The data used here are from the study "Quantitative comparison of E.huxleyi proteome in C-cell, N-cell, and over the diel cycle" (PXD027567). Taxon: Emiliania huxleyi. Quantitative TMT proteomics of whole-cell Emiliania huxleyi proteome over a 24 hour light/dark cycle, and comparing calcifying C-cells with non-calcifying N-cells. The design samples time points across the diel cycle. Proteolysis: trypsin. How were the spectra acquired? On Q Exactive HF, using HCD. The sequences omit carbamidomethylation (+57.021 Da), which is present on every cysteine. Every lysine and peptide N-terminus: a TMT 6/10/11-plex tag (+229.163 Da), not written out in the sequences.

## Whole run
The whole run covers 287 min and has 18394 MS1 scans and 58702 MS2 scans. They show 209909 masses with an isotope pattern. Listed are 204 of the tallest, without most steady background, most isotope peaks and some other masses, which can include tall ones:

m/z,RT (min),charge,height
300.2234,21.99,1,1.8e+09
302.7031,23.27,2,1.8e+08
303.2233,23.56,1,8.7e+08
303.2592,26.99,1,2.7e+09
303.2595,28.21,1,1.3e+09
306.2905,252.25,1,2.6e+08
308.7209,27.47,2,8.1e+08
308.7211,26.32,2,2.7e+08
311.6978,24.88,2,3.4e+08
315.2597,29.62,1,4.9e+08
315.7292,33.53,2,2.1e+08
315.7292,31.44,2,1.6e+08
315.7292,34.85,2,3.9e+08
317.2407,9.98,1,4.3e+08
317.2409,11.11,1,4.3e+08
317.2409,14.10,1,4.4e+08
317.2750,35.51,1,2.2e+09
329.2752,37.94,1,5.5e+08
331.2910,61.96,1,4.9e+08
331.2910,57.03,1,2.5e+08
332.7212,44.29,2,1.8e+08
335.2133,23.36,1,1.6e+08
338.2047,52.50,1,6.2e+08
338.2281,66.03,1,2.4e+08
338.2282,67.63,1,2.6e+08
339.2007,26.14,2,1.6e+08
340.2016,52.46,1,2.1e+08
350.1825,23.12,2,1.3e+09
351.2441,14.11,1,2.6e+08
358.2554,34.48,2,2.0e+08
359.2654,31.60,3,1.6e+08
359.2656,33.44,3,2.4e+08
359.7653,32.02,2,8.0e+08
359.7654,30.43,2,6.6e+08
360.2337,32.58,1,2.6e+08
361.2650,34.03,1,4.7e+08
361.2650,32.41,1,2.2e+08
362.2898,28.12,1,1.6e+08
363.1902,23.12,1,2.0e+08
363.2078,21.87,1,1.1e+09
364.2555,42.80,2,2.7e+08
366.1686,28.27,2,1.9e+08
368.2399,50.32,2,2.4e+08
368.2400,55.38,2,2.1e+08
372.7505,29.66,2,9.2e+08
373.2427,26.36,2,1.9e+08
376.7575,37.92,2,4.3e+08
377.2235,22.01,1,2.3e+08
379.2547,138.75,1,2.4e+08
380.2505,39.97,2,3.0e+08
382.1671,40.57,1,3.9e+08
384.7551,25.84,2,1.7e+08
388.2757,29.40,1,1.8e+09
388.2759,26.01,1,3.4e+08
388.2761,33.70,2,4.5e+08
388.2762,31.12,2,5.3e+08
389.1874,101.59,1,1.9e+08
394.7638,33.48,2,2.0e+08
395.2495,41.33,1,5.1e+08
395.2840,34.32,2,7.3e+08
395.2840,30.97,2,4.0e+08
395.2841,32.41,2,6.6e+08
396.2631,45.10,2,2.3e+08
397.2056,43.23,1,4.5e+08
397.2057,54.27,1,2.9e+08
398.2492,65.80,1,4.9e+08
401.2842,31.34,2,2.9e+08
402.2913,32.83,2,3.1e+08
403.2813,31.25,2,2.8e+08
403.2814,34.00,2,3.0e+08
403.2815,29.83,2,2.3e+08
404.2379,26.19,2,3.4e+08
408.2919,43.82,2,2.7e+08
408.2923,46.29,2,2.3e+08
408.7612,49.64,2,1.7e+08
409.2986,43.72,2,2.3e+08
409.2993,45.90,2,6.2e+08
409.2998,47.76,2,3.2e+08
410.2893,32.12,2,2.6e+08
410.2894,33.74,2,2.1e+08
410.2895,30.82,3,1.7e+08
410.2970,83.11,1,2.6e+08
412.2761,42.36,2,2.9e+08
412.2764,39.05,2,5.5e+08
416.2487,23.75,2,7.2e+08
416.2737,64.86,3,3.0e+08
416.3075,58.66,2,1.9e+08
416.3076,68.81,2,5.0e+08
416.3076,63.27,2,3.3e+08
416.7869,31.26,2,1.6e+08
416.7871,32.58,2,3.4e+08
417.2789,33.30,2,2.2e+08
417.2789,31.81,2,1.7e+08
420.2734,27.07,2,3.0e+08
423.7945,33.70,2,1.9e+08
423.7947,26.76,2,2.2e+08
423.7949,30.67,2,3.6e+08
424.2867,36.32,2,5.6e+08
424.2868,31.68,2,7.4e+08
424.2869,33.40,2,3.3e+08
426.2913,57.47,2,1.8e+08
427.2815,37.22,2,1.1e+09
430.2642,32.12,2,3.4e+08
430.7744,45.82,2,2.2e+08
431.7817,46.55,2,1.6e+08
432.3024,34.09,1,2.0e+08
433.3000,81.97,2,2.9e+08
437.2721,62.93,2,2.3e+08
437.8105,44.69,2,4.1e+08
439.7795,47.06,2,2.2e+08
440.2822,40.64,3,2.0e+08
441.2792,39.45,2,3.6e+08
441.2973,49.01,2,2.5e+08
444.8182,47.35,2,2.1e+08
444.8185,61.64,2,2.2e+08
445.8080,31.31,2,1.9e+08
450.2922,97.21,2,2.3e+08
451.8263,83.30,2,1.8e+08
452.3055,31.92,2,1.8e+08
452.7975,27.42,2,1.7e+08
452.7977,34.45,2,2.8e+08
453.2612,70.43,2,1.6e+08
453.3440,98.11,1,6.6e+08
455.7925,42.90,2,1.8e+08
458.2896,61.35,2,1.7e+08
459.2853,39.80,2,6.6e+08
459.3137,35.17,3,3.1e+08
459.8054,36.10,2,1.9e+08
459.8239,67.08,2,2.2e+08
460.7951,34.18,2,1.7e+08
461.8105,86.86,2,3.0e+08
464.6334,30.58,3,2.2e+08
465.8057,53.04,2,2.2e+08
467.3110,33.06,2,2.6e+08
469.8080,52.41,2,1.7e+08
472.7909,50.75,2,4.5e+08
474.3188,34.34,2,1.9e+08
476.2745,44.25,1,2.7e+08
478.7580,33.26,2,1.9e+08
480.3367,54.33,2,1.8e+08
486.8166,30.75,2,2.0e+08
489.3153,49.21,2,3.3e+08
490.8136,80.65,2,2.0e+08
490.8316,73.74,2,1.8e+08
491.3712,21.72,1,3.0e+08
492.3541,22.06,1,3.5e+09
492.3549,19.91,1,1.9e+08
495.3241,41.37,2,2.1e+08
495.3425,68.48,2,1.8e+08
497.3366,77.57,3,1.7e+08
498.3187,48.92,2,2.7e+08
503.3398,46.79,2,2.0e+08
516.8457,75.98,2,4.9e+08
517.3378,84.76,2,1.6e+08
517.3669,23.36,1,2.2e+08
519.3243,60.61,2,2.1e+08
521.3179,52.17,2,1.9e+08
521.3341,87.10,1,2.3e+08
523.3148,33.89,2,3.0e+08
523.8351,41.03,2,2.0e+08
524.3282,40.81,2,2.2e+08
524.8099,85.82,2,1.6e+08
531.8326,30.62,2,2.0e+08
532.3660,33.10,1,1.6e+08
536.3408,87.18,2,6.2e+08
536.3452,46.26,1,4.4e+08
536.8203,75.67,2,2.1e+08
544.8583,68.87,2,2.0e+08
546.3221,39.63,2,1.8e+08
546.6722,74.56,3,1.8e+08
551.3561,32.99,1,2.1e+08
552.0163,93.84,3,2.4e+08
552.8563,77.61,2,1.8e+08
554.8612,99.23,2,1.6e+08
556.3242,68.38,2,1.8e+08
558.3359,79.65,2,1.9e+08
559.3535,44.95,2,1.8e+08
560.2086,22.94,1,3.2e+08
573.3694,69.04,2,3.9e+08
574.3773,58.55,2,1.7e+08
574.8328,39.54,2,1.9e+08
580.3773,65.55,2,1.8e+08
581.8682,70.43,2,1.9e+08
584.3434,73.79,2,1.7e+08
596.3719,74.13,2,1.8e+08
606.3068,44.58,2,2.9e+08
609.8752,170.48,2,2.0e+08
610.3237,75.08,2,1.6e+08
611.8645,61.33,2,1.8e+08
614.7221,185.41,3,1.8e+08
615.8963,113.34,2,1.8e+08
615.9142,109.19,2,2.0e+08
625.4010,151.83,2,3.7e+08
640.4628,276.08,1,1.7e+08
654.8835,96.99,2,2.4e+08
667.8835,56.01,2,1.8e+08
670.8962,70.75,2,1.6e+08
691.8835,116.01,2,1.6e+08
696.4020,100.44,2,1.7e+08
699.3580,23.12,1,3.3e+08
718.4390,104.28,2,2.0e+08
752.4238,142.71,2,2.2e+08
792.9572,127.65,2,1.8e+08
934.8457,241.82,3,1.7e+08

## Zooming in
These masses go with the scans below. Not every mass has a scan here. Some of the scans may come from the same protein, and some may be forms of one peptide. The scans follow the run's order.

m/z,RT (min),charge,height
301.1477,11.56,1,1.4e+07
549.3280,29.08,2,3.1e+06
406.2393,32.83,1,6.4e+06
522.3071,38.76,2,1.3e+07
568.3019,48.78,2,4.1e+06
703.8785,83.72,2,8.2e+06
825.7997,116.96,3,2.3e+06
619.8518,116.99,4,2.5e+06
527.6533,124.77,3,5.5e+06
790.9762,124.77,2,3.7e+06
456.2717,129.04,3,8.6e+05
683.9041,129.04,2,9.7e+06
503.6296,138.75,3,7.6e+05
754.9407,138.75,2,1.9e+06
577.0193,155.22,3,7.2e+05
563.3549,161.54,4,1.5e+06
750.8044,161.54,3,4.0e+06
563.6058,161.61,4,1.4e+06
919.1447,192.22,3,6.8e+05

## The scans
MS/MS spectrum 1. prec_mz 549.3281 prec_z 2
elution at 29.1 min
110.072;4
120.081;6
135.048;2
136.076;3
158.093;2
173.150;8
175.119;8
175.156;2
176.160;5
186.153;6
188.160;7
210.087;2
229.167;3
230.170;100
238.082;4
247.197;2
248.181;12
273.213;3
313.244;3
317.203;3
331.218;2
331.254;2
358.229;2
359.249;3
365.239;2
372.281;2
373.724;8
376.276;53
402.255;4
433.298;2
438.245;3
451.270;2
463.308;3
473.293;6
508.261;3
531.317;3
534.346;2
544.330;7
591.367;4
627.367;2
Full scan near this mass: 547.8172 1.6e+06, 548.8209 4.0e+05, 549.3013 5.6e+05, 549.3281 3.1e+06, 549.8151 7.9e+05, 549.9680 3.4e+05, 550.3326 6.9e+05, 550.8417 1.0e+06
Proposed peptide: not identified

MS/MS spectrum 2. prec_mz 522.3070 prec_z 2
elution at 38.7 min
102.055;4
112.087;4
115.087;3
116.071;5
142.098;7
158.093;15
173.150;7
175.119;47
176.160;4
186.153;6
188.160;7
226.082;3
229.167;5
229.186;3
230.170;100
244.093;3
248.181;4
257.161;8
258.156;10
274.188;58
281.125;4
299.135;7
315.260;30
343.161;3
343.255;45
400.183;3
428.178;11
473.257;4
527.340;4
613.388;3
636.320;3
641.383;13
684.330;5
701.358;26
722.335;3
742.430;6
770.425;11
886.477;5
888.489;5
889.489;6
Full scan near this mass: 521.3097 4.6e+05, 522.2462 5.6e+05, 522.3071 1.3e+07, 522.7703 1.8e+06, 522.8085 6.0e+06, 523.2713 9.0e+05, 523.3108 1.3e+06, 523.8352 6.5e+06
Proposed peptide: LPSNEVR [very high]
Protein: Large ribosomal subunit protein uL2c (rpl2, Q4G362)
Ions assigned: immonium E (102.055), immonium R-17 (112.087), y1-17 (158.093), y1 (175.119), int NE-18 (226.082), intact tag (230.170), int NE (244.093), y2-17 (257.161), y2 (274.188), int PSN-18 (281.125), int PSN (299.135), a1 (315.260), int NEV (343.161), b1 (343.255), int PSNE (428.178), b3 (527.340), a4 (613.388), b4 (641.383), y6-17 (684.330), y6 (701.358), a5 (742.430), b5 (770.425)

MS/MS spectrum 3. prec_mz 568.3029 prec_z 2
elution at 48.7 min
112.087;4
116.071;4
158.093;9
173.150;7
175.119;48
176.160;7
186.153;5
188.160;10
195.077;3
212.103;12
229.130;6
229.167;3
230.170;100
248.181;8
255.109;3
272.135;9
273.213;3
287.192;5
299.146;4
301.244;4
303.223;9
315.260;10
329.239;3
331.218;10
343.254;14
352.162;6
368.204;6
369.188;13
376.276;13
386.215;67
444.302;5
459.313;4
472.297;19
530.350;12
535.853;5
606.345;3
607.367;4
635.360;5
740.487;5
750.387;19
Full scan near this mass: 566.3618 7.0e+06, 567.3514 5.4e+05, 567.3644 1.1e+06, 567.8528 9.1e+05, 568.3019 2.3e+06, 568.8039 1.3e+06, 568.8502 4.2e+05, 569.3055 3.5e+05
Proposed peptide: IEYDPNR [high]; alternatively LEYDPNR [very low]
The sequence fits with Ile and with Leu.
Protein: Large ribosomal subunit protein uL2c (rpl2, Q4G362)
Ions assigned under the best match: immonium R-17 (112.087), y1-17 (158.093), y1 (175.119), int PN (212.103), intact tag (230.170), y2-17 (272.135), a1 (315.260), b1 (343.254), y3-18 (368.204), y3-17 (369.188), y3 (386.215), a2 (444.302), b2 (472.297), a3 (607.367), b3 (635.360), b4 (750.387)

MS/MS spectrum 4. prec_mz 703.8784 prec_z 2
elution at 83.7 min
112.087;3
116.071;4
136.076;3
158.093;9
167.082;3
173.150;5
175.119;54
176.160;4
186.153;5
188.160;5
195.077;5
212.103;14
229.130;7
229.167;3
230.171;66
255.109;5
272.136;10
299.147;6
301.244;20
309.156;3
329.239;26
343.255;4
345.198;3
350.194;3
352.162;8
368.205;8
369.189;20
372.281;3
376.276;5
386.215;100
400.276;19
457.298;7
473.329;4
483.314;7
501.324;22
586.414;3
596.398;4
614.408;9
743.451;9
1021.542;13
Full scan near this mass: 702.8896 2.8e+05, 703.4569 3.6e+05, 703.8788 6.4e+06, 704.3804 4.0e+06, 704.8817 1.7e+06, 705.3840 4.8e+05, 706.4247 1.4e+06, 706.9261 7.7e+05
Compared with scan 3, this peptide measures about 271.15 Da heavier. The peaks in common include scan 3's y1 and y3. Shifted by that mass: scan 3's b1 to 614.408 (b4 here), b2 to 743.451 (b5 here), b4 to 1021.542 (b7 here).
Proposed peptide: VATIEYDPNR [very high]
Protein: Large ribosomal subunit protein uL2c (rpl2, Q4G362)
Ions assigned: immonium R-17 (112.087), immonium Y (136.076), y1-17 (158.093), y1 (175.119), int PN (212.103), intact tag (230.171), y2-17 (272.136), a1 (301.244), b1 (329.239), y3-18 (368.205), y3-17 (369.189), a2 (372.281), y3 (386.215), b2 (400.276), a3 (473.329), b3-18 (483.314), b3 (501.324), a4 (586.414), b4-18 (596.398), b4 (614.408), b5 (743.451), b7 (1021.542)

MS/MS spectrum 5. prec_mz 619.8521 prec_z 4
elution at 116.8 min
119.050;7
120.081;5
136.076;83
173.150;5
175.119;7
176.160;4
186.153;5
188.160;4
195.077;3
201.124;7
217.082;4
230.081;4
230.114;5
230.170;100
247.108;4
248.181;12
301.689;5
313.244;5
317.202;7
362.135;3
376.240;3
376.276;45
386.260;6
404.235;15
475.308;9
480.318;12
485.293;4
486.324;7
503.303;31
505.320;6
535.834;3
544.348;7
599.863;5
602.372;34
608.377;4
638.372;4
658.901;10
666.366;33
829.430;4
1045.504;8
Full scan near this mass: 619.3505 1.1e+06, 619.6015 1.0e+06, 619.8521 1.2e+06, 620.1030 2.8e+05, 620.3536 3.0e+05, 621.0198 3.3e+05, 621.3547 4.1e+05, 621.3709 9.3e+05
Proposed peptide: SSVYYTDITQQKPEK isolated at M+2 [very high]
Protein: Large ribosomal subunit protein uL2c (rpl2, Q4G362)
Ions assigned: immonium Y (136.076), int TD (217.082), int TQ (230.114), intact tag (230.170), y3(2+) (301.689), b1 (317.202), a2 (376.240), y1 (376.276), b2 (404.235), a3 (475.308), y4(2+) (480.318), b3-18 (485.293), int QK (486.324), b3 (503.303), y2 (505.320), y5-17(2+) (535.834), y5(2+) (544.348), y6-17(2+) (599.863), y3 (602.372), y6(2+) (608.377), a4 (638.372), y7(2+) (658.901), b4 (666.366), b5 (829.430), b7 (1045.504)

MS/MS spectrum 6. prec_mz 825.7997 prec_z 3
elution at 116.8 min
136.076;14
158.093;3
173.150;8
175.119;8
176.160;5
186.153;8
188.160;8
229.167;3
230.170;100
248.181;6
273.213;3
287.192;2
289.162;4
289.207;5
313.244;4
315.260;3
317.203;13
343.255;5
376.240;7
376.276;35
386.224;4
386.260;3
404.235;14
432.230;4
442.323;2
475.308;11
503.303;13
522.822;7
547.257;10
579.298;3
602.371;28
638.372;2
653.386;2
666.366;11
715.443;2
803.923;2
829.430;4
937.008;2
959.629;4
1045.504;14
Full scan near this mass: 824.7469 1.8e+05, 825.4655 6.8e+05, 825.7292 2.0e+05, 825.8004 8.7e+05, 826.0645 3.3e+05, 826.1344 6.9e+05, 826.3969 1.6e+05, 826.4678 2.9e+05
Proposed peptide: SSVYYTDITQQKPEK isolated at M+1 [very high]
Protein: Large ribosomal subunit protein uL2c (rpl2, Q4G362)
Ions assigned: immonium Y (136.076), intact tag (230.170), a1 (289.207), b1 (317.203), a2 (376.240), y1 (376.276), b2-18 (386.224), b2 (404.235), a3 (475.308), b3 (503.303), y3 (602.371), a4 (638.372), b4 (666.366), y8(2+) (715.443), b5 (829.430), b12(2+) (937.008), y4 (959.629), b7 (1045.504)

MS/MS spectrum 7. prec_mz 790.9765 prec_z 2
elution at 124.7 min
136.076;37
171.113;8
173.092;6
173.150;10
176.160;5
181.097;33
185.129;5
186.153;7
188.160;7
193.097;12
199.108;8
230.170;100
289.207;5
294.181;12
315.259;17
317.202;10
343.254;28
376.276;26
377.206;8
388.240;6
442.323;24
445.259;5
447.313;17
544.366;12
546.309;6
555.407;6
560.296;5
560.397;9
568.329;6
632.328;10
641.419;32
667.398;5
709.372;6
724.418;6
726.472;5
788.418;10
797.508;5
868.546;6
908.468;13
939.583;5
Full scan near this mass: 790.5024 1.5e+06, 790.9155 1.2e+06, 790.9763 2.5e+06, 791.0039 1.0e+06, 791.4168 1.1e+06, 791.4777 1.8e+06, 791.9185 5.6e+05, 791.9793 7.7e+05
Proposed peptide: SAGTYAQIIAK [very high]
Protein: Large ribosomal subunit protein uL2c (rpl2, Q4G362)
Ions assigned: immonium Y (136.076), intact tag (230.170), a1 (289.207), b1 (317.202), y1 (376.276), b2 (388.240), b3 (445.259), y2 (447.313), b4 (546.309), y3 (560.397), b5 (709.372), b7 (908.468)
Probable co-eluting peptide: IVLGNAAAPPAK, 2+, precursor 790.50. Ions: b2 (442.323), y3 (544.366), b3 (555.407), y4 (641.419), b5 (726.472), b6 (797.508), b7 (868.546), b8 (939.583)

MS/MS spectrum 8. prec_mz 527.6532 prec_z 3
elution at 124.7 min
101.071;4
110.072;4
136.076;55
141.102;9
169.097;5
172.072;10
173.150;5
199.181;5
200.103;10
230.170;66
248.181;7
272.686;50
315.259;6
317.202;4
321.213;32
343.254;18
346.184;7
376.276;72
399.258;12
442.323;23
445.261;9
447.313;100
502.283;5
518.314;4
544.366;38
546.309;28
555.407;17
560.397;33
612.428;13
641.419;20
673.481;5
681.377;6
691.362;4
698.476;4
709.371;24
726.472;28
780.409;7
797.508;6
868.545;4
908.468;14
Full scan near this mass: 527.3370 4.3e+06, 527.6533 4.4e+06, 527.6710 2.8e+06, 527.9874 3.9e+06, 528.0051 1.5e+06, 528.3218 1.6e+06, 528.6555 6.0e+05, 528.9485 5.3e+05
The same neutral mass as scan 7, in a different charge state and at about the same time. Recurring here: scan 7's b1, b3, b4, b5, b7, y1, y2 and y3.
Proposed peptide: SAGTYAQIIAK [very high]
Protein: Large ribosomal subunit protein uL2c (rpl2, Q4G362)
Ions assigned: immonium Q (101.071), immonium Y (136.076), int AQ (200.103), intact tag (230.170), b1 (317.202), y1 (376.276), b3 (445.261), y2 (447.313), a4 (518.314), b4 (546.309), y3 (560.397), y4 (673.481), a5 (681.377), b5-18 (691.362), b5 (709.371), b6 (780.409), b7 (908.468)
Probable co-eluting peptide: IVLGNAAAPPAK, 3+, precursor 527.34. Ions: b2 (442.323), y3 (544.366), b3 (555.407), b4 (612.428), y4 (641.419), b5 (726.472), b6 (797.508), b7 (868.545)

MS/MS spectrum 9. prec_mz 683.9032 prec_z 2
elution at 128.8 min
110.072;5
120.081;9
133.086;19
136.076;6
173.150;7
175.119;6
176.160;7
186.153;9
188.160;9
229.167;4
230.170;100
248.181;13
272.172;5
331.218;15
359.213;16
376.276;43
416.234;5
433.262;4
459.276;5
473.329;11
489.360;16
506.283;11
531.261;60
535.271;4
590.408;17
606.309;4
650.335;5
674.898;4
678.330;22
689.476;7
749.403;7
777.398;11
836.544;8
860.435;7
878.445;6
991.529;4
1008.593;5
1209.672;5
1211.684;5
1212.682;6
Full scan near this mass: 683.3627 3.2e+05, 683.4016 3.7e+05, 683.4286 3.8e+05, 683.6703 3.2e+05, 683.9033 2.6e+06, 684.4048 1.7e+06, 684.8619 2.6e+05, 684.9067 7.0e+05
Proposed peptide: EGDFVTLK [very high]
Protein: Large ribosomal subunit protein uL2c (rpl2, Q4G362)
Ions assigned: immonium F (120.081), intact tag (230.170), a1 (331.218), b1 (359.213), y1 (376.276), b2 (416.234), y2 (489.360), b3 (531.261), y3 (590.408), a4 (650.335), precursor-18(2+) (674.898), b4 (678.330), y4 (689.476), a5 (749.403), b5 (777.398), y5 (836.544), b6-18 (860.435), b6 (878.445), b7 (991.529), y7 (1008.593)

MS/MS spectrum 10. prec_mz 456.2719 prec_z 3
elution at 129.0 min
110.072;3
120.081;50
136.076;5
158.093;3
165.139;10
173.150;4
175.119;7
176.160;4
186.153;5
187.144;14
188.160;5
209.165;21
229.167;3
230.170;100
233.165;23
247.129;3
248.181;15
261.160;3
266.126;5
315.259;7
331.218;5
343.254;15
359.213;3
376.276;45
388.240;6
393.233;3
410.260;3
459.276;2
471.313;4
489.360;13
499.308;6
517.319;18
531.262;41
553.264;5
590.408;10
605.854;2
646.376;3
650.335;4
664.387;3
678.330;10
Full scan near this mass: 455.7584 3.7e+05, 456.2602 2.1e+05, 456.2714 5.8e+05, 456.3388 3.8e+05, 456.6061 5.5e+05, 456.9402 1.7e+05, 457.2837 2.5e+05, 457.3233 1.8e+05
The same neutral mass as scan 9, in a different charge state and at about the same time. Shared peaks include that scan's b1, b3, b4, y1, y2 and y3.
Proposed peptide: EGDFVTLK [very high]
Protein: Large ribosomal subunit protein uL2c (rpl2, Q4G362)
Ions assigned: immonium F (120.081), intact tag (230.170), a1 (331.218), b1 (359.213), y1 (376.276), a2 (388.240), y5-17(2+) (410.260), y2 (489.360), b3 (531.262), y3 (590.408), a4 (650.335), b4 (678.330)

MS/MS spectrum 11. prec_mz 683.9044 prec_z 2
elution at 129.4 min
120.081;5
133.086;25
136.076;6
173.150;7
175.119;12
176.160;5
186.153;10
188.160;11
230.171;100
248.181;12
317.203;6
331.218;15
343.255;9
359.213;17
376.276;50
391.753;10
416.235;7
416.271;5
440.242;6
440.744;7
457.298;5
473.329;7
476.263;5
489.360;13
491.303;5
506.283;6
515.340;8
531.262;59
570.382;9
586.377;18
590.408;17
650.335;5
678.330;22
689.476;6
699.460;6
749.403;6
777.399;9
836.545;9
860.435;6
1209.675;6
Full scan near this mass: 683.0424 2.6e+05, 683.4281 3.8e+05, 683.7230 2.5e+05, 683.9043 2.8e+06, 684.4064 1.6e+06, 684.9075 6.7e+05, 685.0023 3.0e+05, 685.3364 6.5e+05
The same neutral mass as scan 10, in a different charge state and at about the same time. Recurring here: scan 10's b1, b3, b4, y1, y2 and y3.
Proposed peptide: EGDFVTLK [very high]
Protein: Large ribosomal subunit protein uL2c (rpl2, Q4G362)
Ions assigned: immonium F (120.081), intact tag (230.171), a1 (331.218), b1 (359.213), y1 (376.276), b2 (416.235), y2 (489.360), b3 (531.262), y3 (590.408), a4 (650.335), b4 (678.330), y4 (689.476), a5 (749.403), b5 (777.399), y5 (836.545), b6-18 (860.435)

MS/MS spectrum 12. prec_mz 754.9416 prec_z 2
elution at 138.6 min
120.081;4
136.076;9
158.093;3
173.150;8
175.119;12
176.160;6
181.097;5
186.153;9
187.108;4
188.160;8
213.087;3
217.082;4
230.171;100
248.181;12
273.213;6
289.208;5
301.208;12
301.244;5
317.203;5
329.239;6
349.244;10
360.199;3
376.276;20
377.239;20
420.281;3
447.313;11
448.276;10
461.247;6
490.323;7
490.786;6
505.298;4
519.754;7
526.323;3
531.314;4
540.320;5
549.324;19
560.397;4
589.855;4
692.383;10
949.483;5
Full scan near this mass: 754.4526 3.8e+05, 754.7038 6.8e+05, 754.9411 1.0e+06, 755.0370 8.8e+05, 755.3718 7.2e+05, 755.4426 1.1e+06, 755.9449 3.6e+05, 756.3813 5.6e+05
Proposed peptide: FLSDEQIAK [very high]
Protein: SAM domain-containing protein (EMIHUDRAFT_439646, R1DYV2)
Ions assigned: immonium F (120.081), intact tag (230.171), a1 (349.244), y1 (376.276), b1 (377.239), y2 (447.313), b2 (490.323), y3 (560.397), b4 (692.383), b6 (949.483)

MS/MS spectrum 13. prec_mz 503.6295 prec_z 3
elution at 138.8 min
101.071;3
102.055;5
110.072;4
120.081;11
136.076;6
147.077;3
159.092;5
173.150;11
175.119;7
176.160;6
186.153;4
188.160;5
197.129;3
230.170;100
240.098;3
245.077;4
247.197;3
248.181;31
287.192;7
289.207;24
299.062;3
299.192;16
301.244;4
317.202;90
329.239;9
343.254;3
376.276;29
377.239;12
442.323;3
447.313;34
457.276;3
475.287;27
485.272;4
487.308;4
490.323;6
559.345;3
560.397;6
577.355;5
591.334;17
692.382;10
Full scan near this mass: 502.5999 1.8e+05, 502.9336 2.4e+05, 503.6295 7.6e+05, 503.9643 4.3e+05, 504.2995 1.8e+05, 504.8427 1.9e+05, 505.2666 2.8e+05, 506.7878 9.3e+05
The same neutral mass as scan 12, in a different charge state and at about the same time. The peaks in common include that scan's b1, b2, b4, y1, y2 and y3.
Proposed peptide: FLSDEQIAK [very high]
Protein: SAM domain-containing protein (EMIHUDRAFT_439646, R1DYV2)
Ions assigned: immonium Q (101.071), immonium E (102.055), immonium F (120.081), intact tag (230.170), y1 (376.276), b1 (377.239), y2 (447.313), b2 (490.323), b3-18 (559.345), y3 (560.397), b3 (577.355), b4 (692.382)

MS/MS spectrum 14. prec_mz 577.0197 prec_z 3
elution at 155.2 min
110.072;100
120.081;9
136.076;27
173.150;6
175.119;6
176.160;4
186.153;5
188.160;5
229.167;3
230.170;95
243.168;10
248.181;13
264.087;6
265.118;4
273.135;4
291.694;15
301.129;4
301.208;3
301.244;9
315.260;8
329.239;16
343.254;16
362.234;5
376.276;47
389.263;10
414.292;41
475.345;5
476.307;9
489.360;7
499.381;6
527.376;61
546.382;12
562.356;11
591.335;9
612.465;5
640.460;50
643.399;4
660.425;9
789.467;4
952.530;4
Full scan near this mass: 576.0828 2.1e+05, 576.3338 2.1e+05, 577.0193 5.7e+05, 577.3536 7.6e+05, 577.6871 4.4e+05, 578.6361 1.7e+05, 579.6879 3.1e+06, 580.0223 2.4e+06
Proposed peptide: IALLHYENGLK [very high]
Protein: Large ribosomal subunit protein uL2c (rpl2, Q4G362)
Ions assigned: immonium H (110.072), immonium Y (136.076), intact tag (230.170), int HY-28 (273.135), int HY (301.129), a1 (315.260), b1 (343.254), y1 (376.276), b5(2+) (389.263), b2 (414.292), y2 (489.360), a3 (499.381), b3 (527.376), y3 (546.382), a4 (612.465), b4 (640.460), y4-17 (643.399), y4 (660.425), y5 (789.467), y6 (952.530)

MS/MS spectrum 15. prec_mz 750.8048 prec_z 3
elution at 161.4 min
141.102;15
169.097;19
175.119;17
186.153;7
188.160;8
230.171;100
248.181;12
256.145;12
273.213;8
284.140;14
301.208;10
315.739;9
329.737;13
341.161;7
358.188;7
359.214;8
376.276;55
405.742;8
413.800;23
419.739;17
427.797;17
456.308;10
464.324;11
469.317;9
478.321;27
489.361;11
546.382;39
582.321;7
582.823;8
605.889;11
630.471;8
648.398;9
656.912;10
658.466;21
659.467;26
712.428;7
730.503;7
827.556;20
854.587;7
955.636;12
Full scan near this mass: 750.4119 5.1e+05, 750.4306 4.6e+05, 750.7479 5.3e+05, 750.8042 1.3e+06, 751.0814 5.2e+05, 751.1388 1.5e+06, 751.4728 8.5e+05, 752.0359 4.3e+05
Proposed peptide: AKPVTPWGQPALGIK [very high]
Protein: Large ribosomal subunit protein uL2c (rpl2, Q4G362)
Ions assigned: int PA-28 (141.102), int PA (169.097), intact tag (230.171), int PW-28 (256.145), a1 (273.213), int PW (284.140), b1 (301.208), b2(2+) (329.737), int PWG (341.161), y1 (376.276), b4(2+) (427.797), b5-18(2+) (469.317), b5(2+) (478.321), y2 (489.361), y3 (546.382), a2 (630.471), b8(2+) (648.398), b2 (658.466), y4 (659.467), b9(2+) (712.428), y5 (730.503), y6 (827.556), b4 (854.587), b5 (955.636)

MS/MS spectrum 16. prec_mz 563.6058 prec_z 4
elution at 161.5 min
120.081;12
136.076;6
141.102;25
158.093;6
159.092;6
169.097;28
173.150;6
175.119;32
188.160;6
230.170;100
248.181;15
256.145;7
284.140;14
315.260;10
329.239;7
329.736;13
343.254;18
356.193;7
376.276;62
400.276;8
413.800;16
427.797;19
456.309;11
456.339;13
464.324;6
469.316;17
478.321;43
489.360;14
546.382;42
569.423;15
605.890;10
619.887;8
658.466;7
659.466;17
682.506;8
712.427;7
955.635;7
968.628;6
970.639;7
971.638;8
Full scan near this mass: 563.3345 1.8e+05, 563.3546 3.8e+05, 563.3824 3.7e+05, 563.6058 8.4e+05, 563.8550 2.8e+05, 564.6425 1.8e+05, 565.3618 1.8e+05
Proposed peptide: AKPVTPWGQPALGIK isolated at M+1 [very high]
Protein: Large ribosomal subunit protein uL2c (rpl2, Q4G362)
Ions assigned: immonium W (159.092), intact tag (230.170), b2(2+) (329.736), y1 (376.276), b4(2+) (427.797), b5-18(2+) (469.316), b5(2+) (478.321), y2 (489.360), y3 (546.382), b7(2+) (619.887), b2 (658.466), y4 (659.466), b9(2+) (712.427), b5 (955.635)

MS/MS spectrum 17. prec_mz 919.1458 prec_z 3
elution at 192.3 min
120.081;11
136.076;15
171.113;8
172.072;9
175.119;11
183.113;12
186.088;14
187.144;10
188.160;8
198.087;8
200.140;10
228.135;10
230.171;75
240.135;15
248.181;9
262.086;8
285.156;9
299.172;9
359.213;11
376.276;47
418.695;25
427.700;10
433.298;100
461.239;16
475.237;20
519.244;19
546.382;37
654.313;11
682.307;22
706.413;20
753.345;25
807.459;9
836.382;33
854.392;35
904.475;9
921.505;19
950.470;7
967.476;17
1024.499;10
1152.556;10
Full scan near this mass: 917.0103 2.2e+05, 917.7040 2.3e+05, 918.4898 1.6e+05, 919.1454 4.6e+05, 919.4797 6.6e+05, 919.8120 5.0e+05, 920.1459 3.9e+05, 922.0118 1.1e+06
Proposed peptide: ECYATLGQVGNIDAINTCLGK [very high]
Protein: Large ribosomal subunit protein uL2c (rpl2, Q4G362)
Ions assigned: immonium Y (136.076), int LG (171.113), int GN (172.072), int GQ (186.088), int QV-28 (200.140), int QV (228.135), intact tag (230.171), int TC (262.086), int GQV (285.156), int LGQ (299.172), b1 (359.213), y1 (376.276), y2 (433.298), b2 (519.244), y3 (546.382), a3 (654.313), b3 (682.307), y4 (706.413), b4 (753.345), y5 (807.459), b5-18 (836.382), b5 (854.392), y6-17 (904.475), y6 (921.505), b6 (967.476), b7 (1024.499), b8 (1152.556)

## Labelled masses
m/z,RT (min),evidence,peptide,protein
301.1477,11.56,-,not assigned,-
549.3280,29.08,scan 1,not assigned,-
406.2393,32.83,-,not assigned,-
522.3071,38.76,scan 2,LPSNEVR,rpl2
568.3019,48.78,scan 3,IEYDPNR,rpl2
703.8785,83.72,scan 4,VATIEYDPNR,rpl2
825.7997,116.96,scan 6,SSVYYTDITQQKPEK isolated at M+1,rpl2
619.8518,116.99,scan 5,SSVYYTDITQQKPEK isolated at M+2,rpl2
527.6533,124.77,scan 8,SAGTYAQIIAK,rpl2
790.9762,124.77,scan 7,SAGTYAQIIAK,rpl2
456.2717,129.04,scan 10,EGDFVTLK,rpl2
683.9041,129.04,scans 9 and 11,EGDFVTLK,rpl2
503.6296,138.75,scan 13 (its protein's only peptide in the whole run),FLSDEQIAK,SAM domain-containing protein (R1DYV2) (rests on one peptide)
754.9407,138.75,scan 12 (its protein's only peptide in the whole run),FLSDEQIAK,SAM domain-containing protein (R1DYV2) (rests on one peptide)
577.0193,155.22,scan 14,IALLHYENGLK,rpl2
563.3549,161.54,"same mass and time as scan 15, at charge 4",AKPVTPWGQPALGIK,rpl2
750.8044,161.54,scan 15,AKPVTPWGQPALGIK,rpl2
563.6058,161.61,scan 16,AKPVTPWGQPALGIK isolated at M+1,rpl2
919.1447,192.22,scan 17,ECYATLGQVGNIDAINTCLGK,rpl2

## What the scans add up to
- Scans 2, 3, 4, 5, 6, 7, 8, 9, 10, 11, 14, 15, 16 and 17: 9 peptides of Large ribosomal subunit protein uL2c (rpl2, Q4G362). These scans cover residues 17-31, 78-87, 91-101, 157-182, 187-207 and 244-258 of its 276 residues.